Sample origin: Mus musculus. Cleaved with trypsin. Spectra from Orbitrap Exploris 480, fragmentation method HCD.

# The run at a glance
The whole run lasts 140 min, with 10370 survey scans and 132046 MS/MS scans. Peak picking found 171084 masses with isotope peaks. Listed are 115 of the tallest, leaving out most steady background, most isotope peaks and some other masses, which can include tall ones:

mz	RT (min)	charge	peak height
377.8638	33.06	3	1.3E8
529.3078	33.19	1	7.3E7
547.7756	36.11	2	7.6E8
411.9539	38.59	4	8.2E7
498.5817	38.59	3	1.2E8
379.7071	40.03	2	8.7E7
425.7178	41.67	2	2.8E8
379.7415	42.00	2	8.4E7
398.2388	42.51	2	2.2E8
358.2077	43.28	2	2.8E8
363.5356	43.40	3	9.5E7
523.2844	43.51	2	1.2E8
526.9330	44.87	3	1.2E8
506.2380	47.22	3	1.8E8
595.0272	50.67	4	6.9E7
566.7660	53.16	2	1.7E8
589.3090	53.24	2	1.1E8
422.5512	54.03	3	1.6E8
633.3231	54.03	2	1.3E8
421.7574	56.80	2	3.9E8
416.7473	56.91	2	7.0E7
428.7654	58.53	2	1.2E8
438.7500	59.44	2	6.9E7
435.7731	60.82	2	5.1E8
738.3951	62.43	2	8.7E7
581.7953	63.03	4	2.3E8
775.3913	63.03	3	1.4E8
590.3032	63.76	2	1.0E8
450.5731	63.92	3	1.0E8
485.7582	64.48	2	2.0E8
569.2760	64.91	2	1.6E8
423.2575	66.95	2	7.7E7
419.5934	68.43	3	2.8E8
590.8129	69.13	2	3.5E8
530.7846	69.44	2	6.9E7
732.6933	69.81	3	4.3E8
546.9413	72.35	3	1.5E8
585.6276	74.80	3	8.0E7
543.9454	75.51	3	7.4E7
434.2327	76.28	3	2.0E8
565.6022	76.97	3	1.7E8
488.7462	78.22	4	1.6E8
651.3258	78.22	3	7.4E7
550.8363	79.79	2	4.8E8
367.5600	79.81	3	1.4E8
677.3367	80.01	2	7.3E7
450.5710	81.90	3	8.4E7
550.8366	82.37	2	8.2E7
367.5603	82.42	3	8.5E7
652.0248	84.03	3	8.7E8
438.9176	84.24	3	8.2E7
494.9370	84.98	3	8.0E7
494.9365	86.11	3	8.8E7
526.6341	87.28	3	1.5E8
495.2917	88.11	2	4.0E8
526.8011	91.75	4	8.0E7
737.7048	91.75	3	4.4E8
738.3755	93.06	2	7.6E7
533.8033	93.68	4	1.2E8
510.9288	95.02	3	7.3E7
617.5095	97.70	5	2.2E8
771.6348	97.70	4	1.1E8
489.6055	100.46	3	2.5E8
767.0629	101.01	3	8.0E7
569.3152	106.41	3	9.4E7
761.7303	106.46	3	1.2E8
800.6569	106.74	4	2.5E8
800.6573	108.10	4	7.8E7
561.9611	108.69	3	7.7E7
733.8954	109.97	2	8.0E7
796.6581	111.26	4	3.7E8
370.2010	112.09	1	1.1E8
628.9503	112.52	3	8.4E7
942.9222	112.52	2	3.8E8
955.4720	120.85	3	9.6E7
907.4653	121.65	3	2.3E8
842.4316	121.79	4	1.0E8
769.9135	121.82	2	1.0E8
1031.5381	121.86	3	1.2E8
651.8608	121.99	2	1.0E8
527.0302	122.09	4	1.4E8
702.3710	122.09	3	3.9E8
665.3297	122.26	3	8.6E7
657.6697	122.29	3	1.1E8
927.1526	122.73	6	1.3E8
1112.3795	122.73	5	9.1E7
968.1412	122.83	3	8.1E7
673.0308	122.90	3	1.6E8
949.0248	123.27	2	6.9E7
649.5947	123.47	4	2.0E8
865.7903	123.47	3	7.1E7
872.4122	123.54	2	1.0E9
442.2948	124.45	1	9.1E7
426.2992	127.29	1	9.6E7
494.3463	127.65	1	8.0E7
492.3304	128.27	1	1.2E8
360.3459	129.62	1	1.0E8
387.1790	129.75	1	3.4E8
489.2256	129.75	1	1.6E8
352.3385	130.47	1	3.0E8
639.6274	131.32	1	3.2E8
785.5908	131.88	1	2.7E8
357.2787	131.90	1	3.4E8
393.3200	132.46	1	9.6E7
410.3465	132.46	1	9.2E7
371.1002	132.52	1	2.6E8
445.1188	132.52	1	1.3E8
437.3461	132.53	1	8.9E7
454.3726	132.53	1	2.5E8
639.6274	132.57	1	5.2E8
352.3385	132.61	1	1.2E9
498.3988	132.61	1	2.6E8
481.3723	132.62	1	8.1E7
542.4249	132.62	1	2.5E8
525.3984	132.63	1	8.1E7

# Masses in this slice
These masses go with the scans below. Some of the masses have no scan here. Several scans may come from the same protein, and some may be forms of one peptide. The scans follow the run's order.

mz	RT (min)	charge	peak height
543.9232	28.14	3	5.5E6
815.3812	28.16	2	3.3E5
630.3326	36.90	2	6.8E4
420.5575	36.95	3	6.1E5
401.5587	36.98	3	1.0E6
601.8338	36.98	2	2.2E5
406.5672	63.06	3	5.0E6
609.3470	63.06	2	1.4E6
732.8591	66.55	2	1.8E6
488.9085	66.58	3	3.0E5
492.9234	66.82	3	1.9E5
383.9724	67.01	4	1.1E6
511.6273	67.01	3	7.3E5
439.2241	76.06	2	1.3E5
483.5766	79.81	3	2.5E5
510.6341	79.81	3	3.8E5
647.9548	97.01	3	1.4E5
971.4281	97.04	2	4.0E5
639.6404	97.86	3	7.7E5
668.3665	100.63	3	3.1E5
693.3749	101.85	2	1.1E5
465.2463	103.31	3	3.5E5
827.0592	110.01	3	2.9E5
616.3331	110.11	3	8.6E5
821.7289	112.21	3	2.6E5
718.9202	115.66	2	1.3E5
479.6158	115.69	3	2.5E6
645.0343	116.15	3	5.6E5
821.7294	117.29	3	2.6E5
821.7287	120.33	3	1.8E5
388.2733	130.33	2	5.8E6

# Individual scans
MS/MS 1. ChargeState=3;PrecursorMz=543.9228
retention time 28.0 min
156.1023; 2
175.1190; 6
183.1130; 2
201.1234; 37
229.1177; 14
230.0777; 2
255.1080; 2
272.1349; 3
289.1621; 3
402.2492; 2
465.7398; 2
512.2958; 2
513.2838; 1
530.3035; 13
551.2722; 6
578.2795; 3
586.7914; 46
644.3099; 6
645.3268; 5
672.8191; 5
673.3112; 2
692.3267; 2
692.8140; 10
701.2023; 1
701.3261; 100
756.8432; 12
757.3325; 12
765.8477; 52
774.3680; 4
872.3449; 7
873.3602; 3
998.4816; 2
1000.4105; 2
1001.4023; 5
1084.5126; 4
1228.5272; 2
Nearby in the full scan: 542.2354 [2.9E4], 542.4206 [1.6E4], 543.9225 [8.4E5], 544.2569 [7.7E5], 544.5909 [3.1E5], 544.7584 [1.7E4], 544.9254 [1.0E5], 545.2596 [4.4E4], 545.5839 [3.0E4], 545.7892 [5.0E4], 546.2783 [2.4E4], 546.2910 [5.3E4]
Candidate: VEGGDAGNREDQINR
Match confidence: confident, 99%
Protein: Large ribosomal subunit protein uL30 (Rpl7, P14148)
Assigned peaks: 175.1190 -> y1 | 289.1621 -> y2 | 402.2492 -> y3 | 530.3035 -> y4 | 645.3268 -> y5 | 774.3680 -> y6 | 465.7398 -> y7++ | 551.2722 -> y9++ | 586.7914 -> y10++ | 644.3099 -> y11++ | 672.8191 -> y12++ | 701.3261 -> y13++ | 765.8477 -> y14++ | 229.1177 -> b2 | 1228.5272 -> b12 | 272.1349 -> y2-NH3 | 512.2958 -> y4-H2O | 513.2838 -> y4-NH3 | 1084.5126 -> y9-NH3 | 578.2795 -> y10-NH3++ | 692.3267 -> y13-H2O++ | 692.8140 -> y13-NH3++ | 756.8432 -> y14-H2O++ | 201.1234 -> a2 | 230.0777 -> internal-GGD

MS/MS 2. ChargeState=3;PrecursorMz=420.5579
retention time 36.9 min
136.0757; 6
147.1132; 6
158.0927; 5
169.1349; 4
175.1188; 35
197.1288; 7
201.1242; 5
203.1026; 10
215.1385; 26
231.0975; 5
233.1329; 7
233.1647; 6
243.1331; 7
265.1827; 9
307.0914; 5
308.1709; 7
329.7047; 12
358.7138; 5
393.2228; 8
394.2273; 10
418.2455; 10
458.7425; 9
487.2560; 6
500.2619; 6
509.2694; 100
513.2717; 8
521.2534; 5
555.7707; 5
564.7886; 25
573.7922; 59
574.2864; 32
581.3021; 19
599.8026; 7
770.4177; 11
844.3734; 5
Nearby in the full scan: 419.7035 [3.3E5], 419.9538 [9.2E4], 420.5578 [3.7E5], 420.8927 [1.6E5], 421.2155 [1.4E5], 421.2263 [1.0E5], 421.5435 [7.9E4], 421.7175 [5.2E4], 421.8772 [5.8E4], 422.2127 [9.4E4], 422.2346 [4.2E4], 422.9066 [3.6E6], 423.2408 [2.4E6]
Candidate: LETEEERVVR
Match confidence: confident, 99%
Protein: Beta-adrenergic receptor kinase 1 (Grk2, Q99MK8)
Assigned peaks: 175.1188 -> y1 | 265.1827 -> y4++ | 329.7047 -> y5++ | 394.2273 -> y6++ | 458.7425 -> y7++ | 509.2694 -> y8++ | 573.7922 -> y9++ | 243.1331 -> b2 | 158.0927 -> y1-NH3 | 770.4177 -> y6-NH3 | 500.2619 -> y8-H2O++ | 564.7886 -> y9-H2O++ | 215.1385 -> a2 | 203.1026 -> internal-ET-CO | 231.0975 -> internal-ET

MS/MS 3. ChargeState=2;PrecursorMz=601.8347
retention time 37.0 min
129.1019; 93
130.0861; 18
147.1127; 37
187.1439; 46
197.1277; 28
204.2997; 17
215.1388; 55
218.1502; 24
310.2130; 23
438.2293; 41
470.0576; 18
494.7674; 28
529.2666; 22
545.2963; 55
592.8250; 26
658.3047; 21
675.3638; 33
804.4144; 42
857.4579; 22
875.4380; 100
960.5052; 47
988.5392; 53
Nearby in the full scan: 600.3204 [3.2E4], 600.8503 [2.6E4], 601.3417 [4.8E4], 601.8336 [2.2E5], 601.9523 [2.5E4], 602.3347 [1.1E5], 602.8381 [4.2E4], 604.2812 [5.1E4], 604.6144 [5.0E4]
Candidate: LTIAEKEAEAK
Match confidence: confident, 99%
Protein: Bifunctional glutamate/proline--tRNA ligase (Eprs1, Q8CGC7)
Assigned peaks: 147.1127 -> y1 | 218.1502 -> y2 | 675.3638 -> y6 | 804.4144 -> y7 | 875.4380 -> y8 | 438.2293 -> y8++ | 988.5392 -> y9 | 494.7674 -> y9++ | 545.2963 -> y10++ | 215.1388 -> b2 | 129.1019 -> y1-H2O | 130.0861 -> y1-NH3 | 529.2666 -> y5-H2O | 197.1277 -> b2-H2O | 310.2130 -> b3-H2O | 187.1439 -> a2 | 592.8250 -> precursor-H2O++

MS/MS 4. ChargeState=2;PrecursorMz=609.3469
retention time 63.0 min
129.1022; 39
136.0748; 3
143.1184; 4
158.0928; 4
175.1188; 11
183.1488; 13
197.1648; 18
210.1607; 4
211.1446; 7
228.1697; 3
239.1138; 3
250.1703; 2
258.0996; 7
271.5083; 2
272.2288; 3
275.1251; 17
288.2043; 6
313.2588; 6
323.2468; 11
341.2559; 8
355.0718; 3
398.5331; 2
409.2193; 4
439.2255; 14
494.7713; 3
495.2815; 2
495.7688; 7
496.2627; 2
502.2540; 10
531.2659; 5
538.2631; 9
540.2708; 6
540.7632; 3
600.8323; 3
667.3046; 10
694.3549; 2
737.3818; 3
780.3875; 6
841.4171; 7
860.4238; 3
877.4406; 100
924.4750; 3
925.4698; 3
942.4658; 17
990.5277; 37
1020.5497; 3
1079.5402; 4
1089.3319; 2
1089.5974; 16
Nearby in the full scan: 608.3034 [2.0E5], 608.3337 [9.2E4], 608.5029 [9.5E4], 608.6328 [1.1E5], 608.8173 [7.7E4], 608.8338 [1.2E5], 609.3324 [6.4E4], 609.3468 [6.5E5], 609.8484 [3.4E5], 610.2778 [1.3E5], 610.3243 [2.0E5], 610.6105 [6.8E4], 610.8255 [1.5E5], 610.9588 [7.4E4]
Candidate: KVLPLEEAYR
Match confidence: confident, 99%
Protein: EH domain-containing protein 4 (Ehd4, Q9EQP2)
Assigned peaks: 175.1188 -> y1 | 409.2193 -> y3 | 538.2631 -> y4 | 667.3046 -> y5 | 780.3875 -> y6 | 877.4406 -> y7 | 439.2255 -> y7++ | 990.5277 -> y8 | 495.7688 -> y8++ | 1089.5974 -> y9 | 228.1697 -> b2 | 341.2559 -> b3 | 158.0928 -> y1-NH3 | 860.4238 -> y7-NH3 | 210.1607 -> b2-H2O | 211.1446 -> b2-NH3 | 323.2468 -> b3-H2O | 313.2588 -> a3 | 600.8323 -> precursor-NH3++ | 540.2708 -> internal-PLEEA | 136.0748 -> Imm-Y

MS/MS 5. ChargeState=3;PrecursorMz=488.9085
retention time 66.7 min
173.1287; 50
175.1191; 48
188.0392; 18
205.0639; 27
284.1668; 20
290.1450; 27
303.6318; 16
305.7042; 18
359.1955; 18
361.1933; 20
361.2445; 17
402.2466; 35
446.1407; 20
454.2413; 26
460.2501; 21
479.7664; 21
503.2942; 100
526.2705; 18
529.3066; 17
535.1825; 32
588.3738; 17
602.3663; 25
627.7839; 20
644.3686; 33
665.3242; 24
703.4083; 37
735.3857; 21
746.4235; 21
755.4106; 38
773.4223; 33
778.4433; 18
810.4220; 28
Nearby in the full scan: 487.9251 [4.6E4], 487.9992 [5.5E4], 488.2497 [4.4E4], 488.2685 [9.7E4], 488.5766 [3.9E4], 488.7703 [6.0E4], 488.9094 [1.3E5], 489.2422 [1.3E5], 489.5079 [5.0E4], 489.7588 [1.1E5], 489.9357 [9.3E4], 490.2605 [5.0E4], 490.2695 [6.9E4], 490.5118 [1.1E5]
Candidate: SGGM[Oxidation]DAVQTVTGGLR
Match confidence: fairly confident, 90%
Protein: EH domain-containing protein 4 (Ehd4, Q9EQP2)
Assigned peaks: 175.1191 -> y1 | 402.2466 -> y4 | 503.2942 -> y5 | 602.3663 -> y6 | 703.4083 -> y7 | 535.1825 -> b6 | 359.1955 -> internal-TVTG

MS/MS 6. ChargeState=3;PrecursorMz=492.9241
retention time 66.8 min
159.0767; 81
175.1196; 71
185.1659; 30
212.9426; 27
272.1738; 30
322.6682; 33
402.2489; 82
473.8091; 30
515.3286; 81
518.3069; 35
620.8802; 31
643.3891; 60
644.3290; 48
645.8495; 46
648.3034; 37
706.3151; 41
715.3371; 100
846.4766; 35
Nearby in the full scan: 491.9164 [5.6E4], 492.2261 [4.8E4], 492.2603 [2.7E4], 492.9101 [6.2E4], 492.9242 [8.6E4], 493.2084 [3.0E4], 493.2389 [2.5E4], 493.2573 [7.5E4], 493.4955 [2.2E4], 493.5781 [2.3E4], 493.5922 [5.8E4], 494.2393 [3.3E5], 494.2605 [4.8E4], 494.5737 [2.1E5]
Candidate: DAYREAQQLVQR
Match confidence: confident, 98%
Protein: Beta-adrenergic receptor kinase 1 (Grk2, Q99MK8)
Assigned peaks: 175.1196 -> y1 | 402.2489 -> y3 | 515.3286 -> y4 | 643.3891 -> y5 | 645.8495 -> y10++ | 706.3151 -> b6 | 159.0767 -> a2

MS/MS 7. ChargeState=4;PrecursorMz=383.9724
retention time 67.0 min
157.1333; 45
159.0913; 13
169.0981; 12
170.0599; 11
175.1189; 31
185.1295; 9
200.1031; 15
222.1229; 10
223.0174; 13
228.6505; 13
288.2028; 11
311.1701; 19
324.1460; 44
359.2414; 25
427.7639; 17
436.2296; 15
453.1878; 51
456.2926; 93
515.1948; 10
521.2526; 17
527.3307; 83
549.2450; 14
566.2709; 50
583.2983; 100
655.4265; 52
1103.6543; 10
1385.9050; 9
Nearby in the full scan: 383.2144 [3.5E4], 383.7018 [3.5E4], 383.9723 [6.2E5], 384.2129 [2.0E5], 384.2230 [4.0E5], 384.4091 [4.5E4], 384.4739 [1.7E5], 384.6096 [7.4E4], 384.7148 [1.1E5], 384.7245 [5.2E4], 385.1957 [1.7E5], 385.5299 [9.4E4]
Candidate: WHELLAQKAPALR
Match confidence: confident, 99%
Protein: Acid ceramidase (Asah1, Q9WV54)
Assigned peaks: 175.1189 -> y1 | 288.2028 -> y2 | 359.2414 -> y3 | 456.2926 -> y4 | 228.6505 -> y4++ | 527.3307 -> y5 | 655.4265 -> y6 | 427.7639 -> y8++ | 324.1460 -> b2 | 453.1878 -> b3 | 566.2709 -> b4 | 157.1333 -> internal-LA-CO | 169.0981 -> internal-AP | 185.1295 -> internal-LA | 200.1031 -> internal-AQ | 159.0913 -> Imm-W

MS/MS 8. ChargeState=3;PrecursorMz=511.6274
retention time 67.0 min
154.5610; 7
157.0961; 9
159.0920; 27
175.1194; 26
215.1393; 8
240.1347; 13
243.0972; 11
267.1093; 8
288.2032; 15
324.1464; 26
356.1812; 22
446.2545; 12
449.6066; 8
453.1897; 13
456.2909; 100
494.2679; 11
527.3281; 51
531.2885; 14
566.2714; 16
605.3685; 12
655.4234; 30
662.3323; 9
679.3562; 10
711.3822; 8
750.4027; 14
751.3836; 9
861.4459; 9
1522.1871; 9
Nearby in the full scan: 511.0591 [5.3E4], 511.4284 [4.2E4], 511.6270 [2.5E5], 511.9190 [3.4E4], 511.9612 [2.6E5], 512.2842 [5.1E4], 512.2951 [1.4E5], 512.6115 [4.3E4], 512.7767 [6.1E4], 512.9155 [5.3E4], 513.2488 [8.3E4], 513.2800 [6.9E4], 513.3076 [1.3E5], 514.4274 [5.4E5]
Same neutral mass as scan 7, in a different charge state and at about the same time. Shared peaks include scan 7's b2, b3, b4, y1, y2, y4, y5 and y6.
Candidate: WHELLAQKAPALR
Match confidence: confident, 99%
Protein: Acid ceramidase (Asah1, Q9WV54)
Assigned peaks: 175.1194 -> y1 | 288.2032 -> y2 | 456.2909 -> y4 | 527.3281 -> y5 | 655.4234 -> y6 | 605.3685 -> y11++ | 324.1464 -> b2 | 453.1897 -> b3 | 566.2714 -> b4 | 679.3562 -> b5 | 750.4027 -> b6 | 240.1347 -> internal-APA | 267.1093 -> internal-HE | 159.0920 -> Imm-W

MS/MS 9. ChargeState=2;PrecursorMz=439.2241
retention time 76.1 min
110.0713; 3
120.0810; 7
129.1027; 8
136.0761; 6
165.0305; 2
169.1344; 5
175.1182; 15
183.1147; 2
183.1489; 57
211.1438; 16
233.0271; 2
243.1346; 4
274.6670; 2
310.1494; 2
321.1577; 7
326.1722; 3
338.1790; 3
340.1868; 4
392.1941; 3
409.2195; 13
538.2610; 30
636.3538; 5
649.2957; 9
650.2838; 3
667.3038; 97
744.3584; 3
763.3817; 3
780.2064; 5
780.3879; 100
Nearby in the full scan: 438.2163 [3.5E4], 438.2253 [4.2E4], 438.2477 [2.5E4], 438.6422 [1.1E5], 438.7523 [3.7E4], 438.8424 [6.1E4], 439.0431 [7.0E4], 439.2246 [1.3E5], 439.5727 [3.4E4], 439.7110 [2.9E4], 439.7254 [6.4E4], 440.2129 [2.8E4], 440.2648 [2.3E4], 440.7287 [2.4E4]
Relative to scan 4, the neutral mass is about 340.25 Da lighter. The peaks in common include that scan's y1, y3, y4, y5 and y6.
Candidate: PLEEAYR
Match confidence: confident, 99%
Protein: EH domain-containing protein 4 (Ehd4, Q9EQP2)
Assigned peaks: 175.1182 -> y1 | 338.1790 -> y2 | 409.2195 -> y3 | 538.2610 -> y4 | 667.3038 -> y5 | 780.3879 -> y6 | 211.1438 -> b2 | 340.1868 -> b3 | 321.1577 -> y2-NH3 | 392.1941 -> y3-NH3 | 649.2957 -> y5-H2O | 650.2838 -> y5-NH3 | 183.1489 -> a2 | 243.1346 -> internal-LE | 136.0761 -> Imm-Y

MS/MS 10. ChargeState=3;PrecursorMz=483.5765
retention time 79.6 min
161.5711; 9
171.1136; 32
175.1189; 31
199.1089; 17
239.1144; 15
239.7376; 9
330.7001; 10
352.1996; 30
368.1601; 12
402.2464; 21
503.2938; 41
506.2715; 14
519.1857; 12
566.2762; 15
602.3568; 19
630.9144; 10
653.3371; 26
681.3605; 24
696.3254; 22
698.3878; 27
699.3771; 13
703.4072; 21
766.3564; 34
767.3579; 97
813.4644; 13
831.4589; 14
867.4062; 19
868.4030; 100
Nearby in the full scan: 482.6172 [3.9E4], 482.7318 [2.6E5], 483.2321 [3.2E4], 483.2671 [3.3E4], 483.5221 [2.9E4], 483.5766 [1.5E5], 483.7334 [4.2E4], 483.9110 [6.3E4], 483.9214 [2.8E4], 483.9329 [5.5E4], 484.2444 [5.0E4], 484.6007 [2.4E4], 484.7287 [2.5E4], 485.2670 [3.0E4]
Compared with scan 5, the neutral mass is about 16.00 Da lighter. Shared peaks include that scan's y1, y4, y5, y6 and y7. Moved by the same mass: scan 5's b6 to 519.1857.
Candidate: SGGMDAVQTVTGGLR
Match confidence: confident, 99%
Protein: EH domain-containing protein 4 (Ehd4, Q9EQP2)
Assigned peaks: 175.1189 -> y1 | 402.2464 -> y4 | 503.2938 -> y5 | 602.3568 -> y6 | 703.4072 -> y7 | 831.4589 -> y8 | 519.1857 -> b6 | 813.4644 -> y8-H2O

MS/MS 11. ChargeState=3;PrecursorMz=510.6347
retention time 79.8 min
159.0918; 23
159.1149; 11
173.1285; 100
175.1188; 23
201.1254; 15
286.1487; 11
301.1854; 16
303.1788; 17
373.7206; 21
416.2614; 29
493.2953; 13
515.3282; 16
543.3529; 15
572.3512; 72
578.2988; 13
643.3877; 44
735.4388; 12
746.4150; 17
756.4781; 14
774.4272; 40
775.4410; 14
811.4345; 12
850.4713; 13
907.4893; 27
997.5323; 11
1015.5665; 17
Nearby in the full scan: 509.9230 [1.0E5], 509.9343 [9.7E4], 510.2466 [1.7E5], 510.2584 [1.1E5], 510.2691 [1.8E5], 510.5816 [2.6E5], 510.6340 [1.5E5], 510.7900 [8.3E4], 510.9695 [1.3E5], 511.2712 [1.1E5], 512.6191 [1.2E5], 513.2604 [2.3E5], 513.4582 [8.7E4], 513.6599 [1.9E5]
Candidate: VGINHGPVIAGVIGAR
Match confidence: confident, 99%
Protein: Adenylate cyclase type 7 (Adcy7, P51829)
Assigned peaks: 175.1188 -> y1 | 303.1788 -> y3 | 416.2614 -> y4 | 515.3282 -> y5 | 572.3512 -> y6 | 643.3877 -> y7 | 756.4781 -> y8 | 578.2988 -> b6 | 774.4272 -> b8 | 1015.5665 -> b11 | 286.1487 -> y3-NH3

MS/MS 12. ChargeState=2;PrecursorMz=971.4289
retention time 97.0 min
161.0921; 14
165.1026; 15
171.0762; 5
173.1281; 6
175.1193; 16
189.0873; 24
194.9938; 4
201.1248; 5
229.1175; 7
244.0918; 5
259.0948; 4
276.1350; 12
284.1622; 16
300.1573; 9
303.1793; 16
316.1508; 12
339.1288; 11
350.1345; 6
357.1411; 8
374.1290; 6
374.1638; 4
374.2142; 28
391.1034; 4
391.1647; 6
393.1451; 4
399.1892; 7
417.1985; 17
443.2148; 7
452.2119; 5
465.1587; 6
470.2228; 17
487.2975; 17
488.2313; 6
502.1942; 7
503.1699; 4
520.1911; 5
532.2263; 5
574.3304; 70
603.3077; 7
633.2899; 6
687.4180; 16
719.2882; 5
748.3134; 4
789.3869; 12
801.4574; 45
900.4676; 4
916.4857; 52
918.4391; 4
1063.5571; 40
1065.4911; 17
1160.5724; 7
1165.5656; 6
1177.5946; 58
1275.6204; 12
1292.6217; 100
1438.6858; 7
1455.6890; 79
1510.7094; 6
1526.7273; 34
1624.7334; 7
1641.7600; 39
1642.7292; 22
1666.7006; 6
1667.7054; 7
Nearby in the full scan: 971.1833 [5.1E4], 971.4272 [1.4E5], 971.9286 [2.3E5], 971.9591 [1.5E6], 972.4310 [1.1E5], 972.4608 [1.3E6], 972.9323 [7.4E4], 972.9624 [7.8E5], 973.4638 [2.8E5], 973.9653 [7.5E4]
Candidate: FQDEEEVFEWNNEVK
Match confidence: fairly confident, 90%
Protein: Alpha-aminoadipic semialdehyde dehydrogenase (Aldh7a1, Q9DBF1)
Assigned peaks: 603.3077 -> y5 | 789.3869 -> y6 | 918.4391 -> y7 | 1065.4911 -> y8 | 1666.7006 -> y13 | 276.1350 -> b2 | 391.1647 -> b3 | 1275.6204 -> y10-H2O | 374.1290 -> b3-NH3 | 502.1942 -> b4-H2O | 503.1699 -> b4-NH3 | 1667.7054 -> y13 isotope
Probably co-isolated: TSIDAYDNFDNISLAQR (2+), giving 175.1193 -> y1 | 189.0873 -> b2 | 303.1793 -> y2 | 374.2142 -> y3 | 417.1985 -> b4 | 487.2975 -> y4 | 488.2313 -> b5 | 574.3304 -> y5 | 687.4180 -> y6 | 801.4574 -> y7 | 916.4857 -> y8 | 1063.5571 -> y9 | 1177.5946 -> y10 | 1292.6217 -> y11 | 1455.6890 -> y12 | 1526.7273 -> y13

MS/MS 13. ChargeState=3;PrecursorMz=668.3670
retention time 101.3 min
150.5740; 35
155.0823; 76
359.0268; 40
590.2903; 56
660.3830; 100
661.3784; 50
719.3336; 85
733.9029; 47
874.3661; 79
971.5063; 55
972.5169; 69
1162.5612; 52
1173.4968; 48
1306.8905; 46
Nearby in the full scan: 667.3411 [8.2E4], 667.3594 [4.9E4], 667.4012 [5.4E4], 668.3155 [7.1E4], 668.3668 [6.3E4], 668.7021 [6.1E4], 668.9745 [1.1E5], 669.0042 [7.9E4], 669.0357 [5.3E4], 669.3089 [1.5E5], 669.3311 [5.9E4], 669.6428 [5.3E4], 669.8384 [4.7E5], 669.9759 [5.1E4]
Candidate: GPVPWHTINLDLPPYKR
Match confidence: tentative, 60%
Other contenders: other - tentative, 40%
Protein: Acid ceramidase (Asah1, Q9WV54), if the peptide is right
Assigned peaks: 660.3830 -> y5 | 733.9029 -> y12++ | 155.0823 -> b2

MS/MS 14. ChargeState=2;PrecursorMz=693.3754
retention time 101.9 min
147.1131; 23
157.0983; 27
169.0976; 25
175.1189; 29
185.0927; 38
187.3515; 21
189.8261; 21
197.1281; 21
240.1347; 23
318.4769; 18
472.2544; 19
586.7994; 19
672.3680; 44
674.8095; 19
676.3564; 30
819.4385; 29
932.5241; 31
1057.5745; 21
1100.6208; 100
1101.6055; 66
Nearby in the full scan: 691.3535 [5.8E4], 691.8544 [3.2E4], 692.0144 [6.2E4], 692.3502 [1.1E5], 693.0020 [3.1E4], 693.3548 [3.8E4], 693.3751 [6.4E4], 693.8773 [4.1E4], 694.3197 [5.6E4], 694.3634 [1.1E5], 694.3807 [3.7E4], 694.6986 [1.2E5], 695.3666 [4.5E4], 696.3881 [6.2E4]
Candidate: SPTPALFSLPEAR
Match confidence: confident, 99%
Protein: THO complex subunit 1 (Thoc1, Q8R3N6)
Assigned peaks: 175.1189 -> y1 | 472.2544 -> y4 | 672.3680 -> y6 | 819.4385 -> y7 | 932.5241 -> y8 | 1100.6208 -> y10 | 185.0927 -> b2 | 157.0983 -> a2 | 169.0976 -> internal-PA

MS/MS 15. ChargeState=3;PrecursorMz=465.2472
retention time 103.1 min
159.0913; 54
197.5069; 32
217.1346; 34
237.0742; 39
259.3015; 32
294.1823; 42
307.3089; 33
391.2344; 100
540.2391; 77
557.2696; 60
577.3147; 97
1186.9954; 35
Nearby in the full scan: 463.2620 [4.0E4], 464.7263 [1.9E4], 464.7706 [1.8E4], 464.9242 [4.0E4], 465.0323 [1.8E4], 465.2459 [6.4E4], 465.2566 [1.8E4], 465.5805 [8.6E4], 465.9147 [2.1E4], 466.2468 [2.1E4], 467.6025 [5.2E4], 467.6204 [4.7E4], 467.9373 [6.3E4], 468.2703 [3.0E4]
Candidate: KEANNFLWPFK
Match confidence: fairly confident, 90%
Protein: Large ribosomal subunit protein uL30 (Rpl7, P14148)
Assigned peaks: 294.1823 -> y2 | 391.2344 -> y3 | 577.3147 -> y4 | 557.2696 -> b5 | 540.2391 -> b5-NH3 | 159.0913 -> Imm-W

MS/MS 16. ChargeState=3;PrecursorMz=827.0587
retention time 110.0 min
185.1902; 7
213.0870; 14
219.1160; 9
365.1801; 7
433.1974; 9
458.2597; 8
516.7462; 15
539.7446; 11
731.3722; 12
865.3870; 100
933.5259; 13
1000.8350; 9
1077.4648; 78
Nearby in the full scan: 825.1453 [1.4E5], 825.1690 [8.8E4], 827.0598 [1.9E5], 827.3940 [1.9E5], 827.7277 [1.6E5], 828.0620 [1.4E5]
Candidate: M[Oxidation]VDQKLPGM[Oxidation]IGSLPDPFGEEMR
Match confidence: tentative, 60%
Other contenders: other - tentative, 40%
Protein: Acid ceramidase (Asah1, Q9WV54), if the peptide is right
Assigned peaks: 865.3870 -> y7 | 433.1974 -> y7++ | 1077.4648 -> y9 | 731.3722 -> b6 | 516.7462 -> b9++ | 219.1160 -> a2 | 213.0870 -> internal-PD

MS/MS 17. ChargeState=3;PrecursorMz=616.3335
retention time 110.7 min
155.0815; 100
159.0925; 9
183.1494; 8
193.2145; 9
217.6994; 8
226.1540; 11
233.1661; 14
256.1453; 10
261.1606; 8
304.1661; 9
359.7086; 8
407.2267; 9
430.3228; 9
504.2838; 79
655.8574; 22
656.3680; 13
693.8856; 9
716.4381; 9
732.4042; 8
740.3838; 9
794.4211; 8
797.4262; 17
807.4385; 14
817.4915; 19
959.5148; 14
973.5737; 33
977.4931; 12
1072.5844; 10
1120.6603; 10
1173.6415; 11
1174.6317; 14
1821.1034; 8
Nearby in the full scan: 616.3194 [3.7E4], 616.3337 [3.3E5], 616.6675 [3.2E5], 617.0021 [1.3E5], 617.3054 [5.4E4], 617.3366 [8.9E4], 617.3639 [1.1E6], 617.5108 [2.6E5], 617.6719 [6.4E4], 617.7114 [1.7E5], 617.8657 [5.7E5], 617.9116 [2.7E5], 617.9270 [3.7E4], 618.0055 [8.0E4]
Candidate: GPVPWHTINLDLPPYK
Match confidence: confident, 99%
Protein: Acid ceramidase (Asah1, Q9WV54)
Assigned peaks: 407.2267 -> y3 | 504.2838 -> y4 | 732.4042 -> y6 | 959.5148 -> y8 | 1072.5844 -> y9 | 1173.6415 -> y10 | 655.8574 -> y11++ | 797.4262 -> y13++ | 155.0815 -> b2 | 740.3838 -> y12-NH3++ | 226.1540 -> a3 | 159.0925 -> Imm-W

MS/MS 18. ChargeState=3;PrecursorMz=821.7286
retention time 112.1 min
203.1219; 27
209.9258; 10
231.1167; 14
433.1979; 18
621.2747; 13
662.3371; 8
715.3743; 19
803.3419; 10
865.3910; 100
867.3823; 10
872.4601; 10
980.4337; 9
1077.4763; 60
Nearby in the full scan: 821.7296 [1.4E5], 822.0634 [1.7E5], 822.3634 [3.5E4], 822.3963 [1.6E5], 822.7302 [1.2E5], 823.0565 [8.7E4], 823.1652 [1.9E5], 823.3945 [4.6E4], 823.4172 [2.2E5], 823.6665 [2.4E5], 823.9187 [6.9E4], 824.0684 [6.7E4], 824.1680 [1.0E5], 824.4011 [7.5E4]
Candidate: MVDQKLPGM[Oxidation]IGSLPDPFGEEMR
Match confidence: fairly confident, 90%
Protein: Acid ceramidase (Asah1, Q9WV54)
Assigned peaks: 621.2747 -> y5 | 865.3910 -> y7 | 433.1979 -> y7++ | 980.4337 -> y8 | 1077.4763 -> y9 | 231.1167 -> b2 | 715.3743 -> b6 | 203.1219 -> a2

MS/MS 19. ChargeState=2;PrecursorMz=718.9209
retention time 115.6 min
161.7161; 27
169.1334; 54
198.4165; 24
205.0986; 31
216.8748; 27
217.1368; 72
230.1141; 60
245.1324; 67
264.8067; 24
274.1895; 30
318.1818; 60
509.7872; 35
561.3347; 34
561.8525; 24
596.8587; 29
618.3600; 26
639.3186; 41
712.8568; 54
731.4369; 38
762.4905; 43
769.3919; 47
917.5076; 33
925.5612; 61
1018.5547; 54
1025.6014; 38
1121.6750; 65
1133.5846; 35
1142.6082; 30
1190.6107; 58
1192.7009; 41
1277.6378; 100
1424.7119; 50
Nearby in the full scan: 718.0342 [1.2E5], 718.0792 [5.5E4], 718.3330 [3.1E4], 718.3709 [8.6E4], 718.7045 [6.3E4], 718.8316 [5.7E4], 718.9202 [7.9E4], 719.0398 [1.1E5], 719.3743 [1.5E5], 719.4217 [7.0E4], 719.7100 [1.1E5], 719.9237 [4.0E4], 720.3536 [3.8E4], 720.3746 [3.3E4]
Candidate: IMAPVYFILGGKK
Match confidence: fairly confident, 90%
Protein: Acid ceramidase (Asah1, Q9WV54)
Assigned peaks: 762.4905 -> y7 | 925.5612 -> y8 | 1121.6750 -> y10 | 561.3347 -> y10++ | 1192.7009 -> y11 | 596.8587 -> y11++ | 245.1324 -> b2 | 917.5076 -> b8-H2O | 217.1368 -> a2
Probably co-isolated: TQGFLALFSGDTGEIKSEVR (3+), giving 230.1141 -> b2 | 274.1895 -> y2 | 618.3600 -> y5 | 1018.5547 -> y9 | 1133.5846 -> y10 | 1190.6107 -> y11 | 1277.6378 -> y12 | 1424.7119 -> y13

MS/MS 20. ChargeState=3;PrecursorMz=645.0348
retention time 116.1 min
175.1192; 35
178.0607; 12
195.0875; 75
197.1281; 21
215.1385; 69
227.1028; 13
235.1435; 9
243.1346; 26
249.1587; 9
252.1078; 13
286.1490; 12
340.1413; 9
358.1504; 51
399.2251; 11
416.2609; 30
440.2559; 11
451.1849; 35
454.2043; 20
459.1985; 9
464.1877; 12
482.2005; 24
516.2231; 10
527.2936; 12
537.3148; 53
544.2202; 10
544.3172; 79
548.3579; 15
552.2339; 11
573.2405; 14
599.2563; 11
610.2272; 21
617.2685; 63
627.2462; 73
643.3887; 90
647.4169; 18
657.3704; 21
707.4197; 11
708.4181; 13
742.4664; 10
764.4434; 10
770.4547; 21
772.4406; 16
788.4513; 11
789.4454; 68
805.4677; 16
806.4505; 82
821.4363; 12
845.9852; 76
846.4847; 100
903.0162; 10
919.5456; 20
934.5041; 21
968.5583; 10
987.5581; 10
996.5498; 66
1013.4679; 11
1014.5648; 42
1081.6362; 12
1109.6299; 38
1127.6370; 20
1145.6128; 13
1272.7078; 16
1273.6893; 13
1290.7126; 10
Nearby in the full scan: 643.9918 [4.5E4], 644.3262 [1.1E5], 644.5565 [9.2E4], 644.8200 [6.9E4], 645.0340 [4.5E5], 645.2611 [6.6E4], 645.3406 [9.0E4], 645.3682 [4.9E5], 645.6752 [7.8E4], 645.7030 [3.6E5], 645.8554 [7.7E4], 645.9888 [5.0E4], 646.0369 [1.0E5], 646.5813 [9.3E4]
Candidate: ELIYRLPEIYVQLQR
Match confidence: confident, 99%
Protein: EH domain-containing protein 4 (Ehd4, Q9EQP2)
Assigned peaks: 175.1192 -> y1 | 416.2609 -> y3 | 544.3172 -> y4 | 643.3887 -> y5 | 806.4505 -> y6 | 919.5456 -> y7 | 1145.6128 -> y9 | 789.4454 -> y12++ | 845.9852 -> y13++ | 243.1346 -> b2 | 1014.5648 -> b8 | 1127.6370 -> b9 | 1290.7126 -> b10 | 286.1490 -> y2-NH3 | 527.2936 -> y4-NH3 | 657.3704 -> b5-H2O | 770.4547 -> b6-H2O | 996.5498 -> b8-H2O | 1109.6299 -> b9-H2O | 1272.7078 -> b10-H2O | 1273.6893 -> b10-NH3 | 215.1385 -> a2 | 227.1028 -> internal-PE | 846.4847 -> y13++ isotope

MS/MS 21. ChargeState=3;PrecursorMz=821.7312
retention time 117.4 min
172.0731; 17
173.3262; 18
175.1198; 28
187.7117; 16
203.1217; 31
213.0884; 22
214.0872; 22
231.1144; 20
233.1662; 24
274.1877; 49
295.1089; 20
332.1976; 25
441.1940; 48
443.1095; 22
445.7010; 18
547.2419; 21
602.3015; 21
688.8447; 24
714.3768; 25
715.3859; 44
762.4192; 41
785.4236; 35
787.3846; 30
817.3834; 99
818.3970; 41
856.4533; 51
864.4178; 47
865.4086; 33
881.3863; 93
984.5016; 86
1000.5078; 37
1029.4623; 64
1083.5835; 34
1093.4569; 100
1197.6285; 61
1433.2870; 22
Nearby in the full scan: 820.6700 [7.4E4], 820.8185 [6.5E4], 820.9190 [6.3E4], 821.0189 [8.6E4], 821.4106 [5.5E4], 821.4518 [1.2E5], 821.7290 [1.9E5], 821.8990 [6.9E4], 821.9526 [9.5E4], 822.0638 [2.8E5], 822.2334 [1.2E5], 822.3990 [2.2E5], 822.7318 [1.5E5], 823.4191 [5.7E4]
Candidate: MVDQKLPGMIGSLPDPFGEEM[Oxidation]R
Match confidence: fairly confident, 90%
Protein: Acid ceramidase (Asah1, Q9WV54)
Assigned peaks: 175.1198 -> y1 | 881.3863 -> y7 | 441.1940 -> y7++ | 1093.4569 -> y9 | 547.2419 -> y9++ | 231.1144 -> b2 | 602.3015 -> b5 | 715.3859 -> b6 | 1000.5078 -> b9 | 1029.4623 -> y9-CH4SO | 817.3834 -> y15-H2O++ | 203.1217 -> a2

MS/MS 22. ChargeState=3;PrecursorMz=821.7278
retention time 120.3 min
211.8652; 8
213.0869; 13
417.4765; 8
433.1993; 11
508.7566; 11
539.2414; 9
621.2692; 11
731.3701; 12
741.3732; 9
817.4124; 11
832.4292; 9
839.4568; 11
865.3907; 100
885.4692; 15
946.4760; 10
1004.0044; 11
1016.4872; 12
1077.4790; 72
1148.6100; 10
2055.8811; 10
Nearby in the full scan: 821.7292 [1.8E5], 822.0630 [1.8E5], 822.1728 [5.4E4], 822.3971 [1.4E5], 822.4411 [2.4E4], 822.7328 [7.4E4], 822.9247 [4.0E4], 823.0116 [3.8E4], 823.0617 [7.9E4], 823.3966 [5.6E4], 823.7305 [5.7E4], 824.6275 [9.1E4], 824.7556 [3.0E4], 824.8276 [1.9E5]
Same precursor as scan 18, but 8 min later. A modification may sit on another residue here, which would move the fragments between the two sites. Recurring here: scan 18's y5, y7, y7++ and y9.
Candidate: M[Oxidation]VDQKLPGMIGSLPDPFGEEMR
Match confidence: tentative, 60%
Other contenders: other - tentative, 40%
Protein: Acid ceramidase (Asah1, Q9WV54), if the peptide is right
Assigned peaks: 621.2692 -> y5 | 865.3907 -> y7 | 433.1993 -> y7++ | 1077.4790 -> y9 | 539.2414 -> y9++ | 731.3701 -> b6 | 1016.4872 -> b9 | 508.7566 -> b9++ | 213.0869 -> internal-PD

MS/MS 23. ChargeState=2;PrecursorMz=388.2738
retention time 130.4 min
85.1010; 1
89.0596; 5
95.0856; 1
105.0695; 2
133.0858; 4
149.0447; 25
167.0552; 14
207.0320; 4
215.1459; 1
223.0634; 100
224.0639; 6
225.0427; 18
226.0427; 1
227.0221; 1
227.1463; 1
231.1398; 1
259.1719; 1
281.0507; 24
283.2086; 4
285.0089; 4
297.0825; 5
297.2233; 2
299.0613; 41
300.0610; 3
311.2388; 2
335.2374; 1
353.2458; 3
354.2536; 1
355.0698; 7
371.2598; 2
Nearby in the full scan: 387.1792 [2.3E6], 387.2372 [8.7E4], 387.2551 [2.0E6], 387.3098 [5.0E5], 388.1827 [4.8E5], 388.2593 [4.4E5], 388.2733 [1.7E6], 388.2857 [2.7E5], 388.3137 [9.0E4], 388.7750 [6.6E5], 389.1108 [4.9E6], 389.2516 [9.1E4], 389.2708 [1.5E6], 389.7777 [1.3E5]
Candidate: no peptide assigned

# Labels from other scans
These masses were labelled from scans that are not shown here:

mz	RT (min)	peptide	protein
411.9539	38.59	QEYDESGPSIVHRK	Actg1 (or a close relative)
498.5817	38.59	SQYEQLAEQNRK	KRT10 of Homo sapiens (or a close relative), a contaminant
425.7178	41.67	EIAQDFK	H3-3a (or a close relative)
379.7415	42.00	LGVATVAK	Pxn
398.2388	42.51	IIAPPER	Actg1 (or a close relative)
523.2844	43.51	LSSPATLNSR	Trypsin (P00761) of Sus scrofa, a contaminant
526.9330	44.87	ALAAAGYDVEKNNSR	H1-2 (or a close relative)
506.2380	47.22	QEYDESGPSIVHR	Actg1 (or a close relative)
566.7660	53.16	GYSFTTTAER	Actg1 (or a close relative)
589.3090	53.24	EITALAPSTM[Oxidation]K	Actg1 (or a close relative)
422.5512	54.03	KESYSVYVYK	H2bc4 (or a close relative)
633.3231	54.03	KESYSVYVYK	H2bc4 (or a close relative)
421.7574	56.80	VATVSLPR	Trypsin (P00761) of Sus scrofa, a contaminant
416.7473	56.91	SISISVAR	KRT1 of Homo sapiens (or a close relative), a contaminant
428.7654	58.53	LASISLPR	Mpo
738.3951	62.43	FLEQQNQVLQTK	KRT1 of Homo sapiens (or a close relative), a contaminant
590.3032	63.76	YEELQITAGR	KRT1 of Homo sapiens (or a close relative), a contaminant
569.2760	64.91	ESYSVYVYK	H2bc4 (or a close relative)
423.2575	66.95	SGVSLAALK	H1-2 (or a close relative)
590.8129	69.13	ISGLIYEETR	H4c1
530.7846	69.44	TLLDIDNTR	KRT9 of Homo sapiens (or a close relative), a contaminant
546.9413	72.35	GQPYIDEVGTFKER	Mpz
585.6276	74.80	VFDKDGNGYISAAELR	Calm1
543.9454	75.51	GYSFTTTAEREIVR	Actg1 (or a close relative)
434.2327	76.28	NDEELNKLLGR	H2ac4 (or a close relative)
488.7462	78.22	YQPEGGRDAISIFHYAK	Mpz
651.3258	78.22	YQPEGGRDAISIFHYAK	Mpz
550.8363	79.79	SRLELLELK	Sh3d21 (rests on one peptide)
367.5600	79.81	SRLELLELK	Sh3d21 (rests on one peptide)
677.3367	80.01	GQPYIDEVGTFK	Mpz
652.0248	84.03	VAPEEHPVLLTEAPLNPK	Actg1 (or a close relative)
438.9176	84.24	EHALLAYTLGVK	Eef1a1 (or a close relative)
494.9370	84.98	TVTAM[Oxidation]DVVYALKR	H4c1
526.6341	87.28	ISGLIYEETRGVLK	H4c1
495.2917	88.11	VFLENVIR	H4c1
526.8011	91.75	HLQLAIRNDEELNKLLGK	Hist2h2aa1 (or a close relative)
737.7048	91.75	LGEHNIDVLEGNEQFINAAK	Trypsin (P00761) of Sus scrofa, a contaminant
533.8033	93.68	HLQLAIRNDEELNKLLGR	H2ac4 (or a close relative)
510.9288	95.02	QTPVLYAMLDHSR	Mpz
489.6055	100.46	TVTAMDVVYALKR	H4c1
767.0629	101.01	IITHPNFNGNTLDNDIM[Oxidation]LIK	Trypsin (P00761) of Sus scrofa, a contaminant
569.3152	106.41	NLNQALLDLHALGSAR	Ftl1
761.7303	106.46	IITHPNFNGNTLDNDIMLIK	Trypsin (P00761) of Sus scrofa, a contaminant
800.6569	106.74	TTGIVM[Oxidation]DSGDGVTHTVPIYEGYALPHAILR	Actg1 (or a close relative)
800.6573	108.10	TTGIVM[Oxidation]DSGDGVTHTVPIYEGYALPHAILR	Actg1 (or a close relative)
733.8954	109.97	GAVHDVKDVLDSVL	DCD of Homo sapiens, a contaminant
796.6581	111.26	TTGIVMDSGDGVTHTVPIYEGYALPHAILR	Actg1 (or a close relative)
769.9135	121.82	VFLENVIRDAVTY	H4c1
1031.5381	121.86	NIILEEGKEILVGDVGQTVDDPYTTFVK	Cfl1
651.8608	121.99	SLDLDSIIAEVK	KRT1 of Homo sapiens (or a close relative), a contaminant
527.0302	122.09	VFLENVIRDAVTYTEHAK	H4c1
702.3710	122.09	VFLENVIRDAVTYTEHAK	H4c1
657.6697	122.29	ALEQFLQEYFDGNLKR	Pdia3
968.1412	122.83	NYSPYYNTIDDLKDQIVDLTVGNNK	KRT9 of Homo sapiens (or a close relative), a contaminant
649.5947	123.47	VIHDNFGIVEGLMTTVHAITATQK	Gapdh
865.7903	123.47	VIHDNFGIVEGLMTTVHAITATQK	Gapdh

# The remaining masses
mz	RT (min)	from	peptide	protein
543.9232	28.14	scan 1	VEGGDAGNREDQINR	Rpl7
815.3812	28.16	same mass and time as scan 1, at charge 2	VEGGDAGNREDQINR	Rpl7
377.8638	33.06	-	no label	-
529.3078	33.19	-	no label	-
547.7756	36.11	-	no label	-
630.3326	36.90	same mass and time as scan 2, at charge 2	LETEEERVVR	Grk2
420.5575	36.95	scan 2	LETEEERVVR	Grk2
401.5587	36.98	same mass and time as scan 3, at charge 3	LTIAEKEAEAK	Eprs1
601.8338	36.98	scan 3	LTIAEKEAEAK	Eprs1
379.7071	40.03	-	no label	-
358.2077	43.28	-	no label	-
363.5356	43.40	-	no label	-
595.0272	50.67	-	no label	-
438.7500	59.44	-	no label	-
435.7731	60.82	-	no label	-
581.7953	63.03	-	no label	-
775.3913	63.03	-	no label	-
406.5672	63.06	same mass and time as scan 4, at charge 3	KVLPLEEAYR	Ehd4
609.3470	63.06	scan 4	KVLPLEEAYR	Ehd4
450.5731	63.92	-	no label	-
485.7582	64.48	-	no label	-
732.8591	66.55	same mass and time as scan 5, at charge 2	SGGM[Oxidation]DAVQTVTGGLR	Ehd4
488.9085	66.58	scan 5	SGGM[Oxidation]DAVQTVTGGLR	Ehd4
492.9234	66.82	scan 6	DAYREAQQLVQR	Grk2
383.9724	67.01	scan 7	WHELLAQKAPALR	Asah1
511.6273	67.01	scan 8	WHELLAQKAPALR	Asah1
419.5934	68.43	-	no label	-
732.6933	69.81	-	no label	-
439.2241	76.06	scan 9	PLEEAYR	Ehd4
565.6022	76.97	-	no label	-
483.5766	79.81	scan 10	SGGMDAVQTVTGGLR	Ehd4
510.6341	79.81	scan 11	VGINHGPVIAGVIGAR	Adcy7
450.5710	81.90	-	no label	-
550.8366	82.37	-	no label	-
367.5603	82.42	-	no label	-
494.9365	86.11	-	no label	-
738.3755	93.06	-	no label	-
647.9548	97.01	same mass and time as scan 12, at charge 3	FQDEEEVFEWNNEVK	Aldh7a1
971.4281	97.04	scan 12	FQDEEEVFEWNNEVK	Aldh7a1
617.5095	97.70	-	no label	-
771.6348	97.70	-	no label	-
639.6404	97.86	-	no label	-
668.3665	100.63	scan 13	GPVPWHTINLDLPPYKR (uncertain)	Asah1, if the peptide is right
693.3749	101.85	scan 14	SPTPALFSLPEAR	Thoc1
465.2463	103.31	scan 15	KEANNFLWPFK	Rpl7
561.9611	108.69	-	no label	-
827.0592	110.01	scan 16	M[Oxidation]VDQKLPGM[Oxidation]IGSLPDPFGEEMR (uncertain)	Asah1, if the peptide is right
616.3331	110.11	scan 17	GPVPWHTINLDLPPYK	Asah1
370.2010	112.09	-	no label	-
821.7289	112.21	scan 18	MVDQKLPGM[Oxidation]IGSLPDPFGEEMR	Asah1
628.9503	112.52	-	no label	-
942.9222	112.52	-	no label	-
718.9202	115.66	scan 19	IMAPVYFILGGKK	Asah1
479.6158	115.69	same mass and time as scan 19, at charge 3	IMAPVYFILGGKK	Asah1
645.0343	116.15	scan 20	ELIYRLPEIYVQLQR	Ehd4
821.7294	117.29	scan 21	MVDQKLPGMIGSLPDPFGEEM[Oxidation]R	Asah1
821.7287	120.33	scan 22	M[Oxidation]VDQKLPGMIGSLPDPFGEEMR (uncertain)	Asah1, if the peptide is right
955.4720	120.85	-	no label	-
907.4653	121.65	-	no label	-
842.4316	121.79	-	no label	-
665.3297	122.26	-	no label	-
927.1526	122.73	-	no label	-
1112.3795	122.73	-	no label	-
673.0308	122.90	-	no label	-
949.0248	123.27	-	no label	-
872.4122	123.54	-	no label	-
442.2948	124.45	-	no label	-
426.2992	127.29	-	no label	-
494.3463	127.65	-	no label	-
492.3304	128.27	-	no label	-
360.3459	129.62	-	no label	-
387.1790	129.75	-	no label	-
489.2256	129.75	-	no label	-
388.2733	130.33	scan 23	no label	-
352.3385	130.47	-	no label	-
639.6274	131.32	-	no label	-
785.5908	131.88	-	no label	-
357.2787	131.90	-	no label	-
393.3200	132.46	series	probably an ethoxylated polymer, in a series 44.026 Da apart in neutral mass	-
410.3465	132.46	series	probably an ethoxylated polymer, in a series 44.026 Da apart in neutral mass	-
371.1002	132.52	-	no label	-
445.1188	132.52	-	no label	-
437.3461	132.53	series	probably an ethoxylated polymer, in a series 44.026 Da apart in neutral mass	-
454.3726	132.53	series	probably an ethoxylated polymer, in a series 44.026 Da apart in neutral mass	-
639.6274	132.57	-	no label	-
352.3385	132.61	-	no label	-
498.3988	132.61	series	probably an ethoxylated polymer, in a series 44.026 Da apart in neutral mass	-
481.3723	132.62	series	probably an ethoxylated polymer, in a series 44.026 Da apart in neutral mass	-
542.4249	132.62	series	probably an ethoxylated polymer, in a series 44.026 Da apart in neutral mass	-
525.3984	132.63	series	probably an ethoxylated polymer, in a series 44.026 Da apart in neutral mass	-

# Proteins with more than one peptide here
- Scans 1 and 15: 2 peptides of Large ribosomal subunit protein uL30 (Rpl7, P14148). These scans cover residues 224-234 and 250-264 of its 270 residues.
- Scans 2 and 6: 2 peptides of Beta-adrenergic receptor kinase 1 (Grk2, Q99MK8). These scans cover residues 95-104 and 649-660 of its 689 residues.
- Scans 4, 5, 9, 10 and 20: 4 peptides of EH domain-containing protein 4 (Ehd4, Q9EQP2). These scans cover residues 15-29, 35-44 and 333-347 of its 541 residues.
- Scans 7, 8, 17, 18, 19 and 21: 4 peptides of Acid ceramidase (Asah1, Q9WV54). These scans cover residues 44-59, 61-73, 95-116 and 274-286 of its 394 residues. Scans 13, 16 and 22 may belong here too.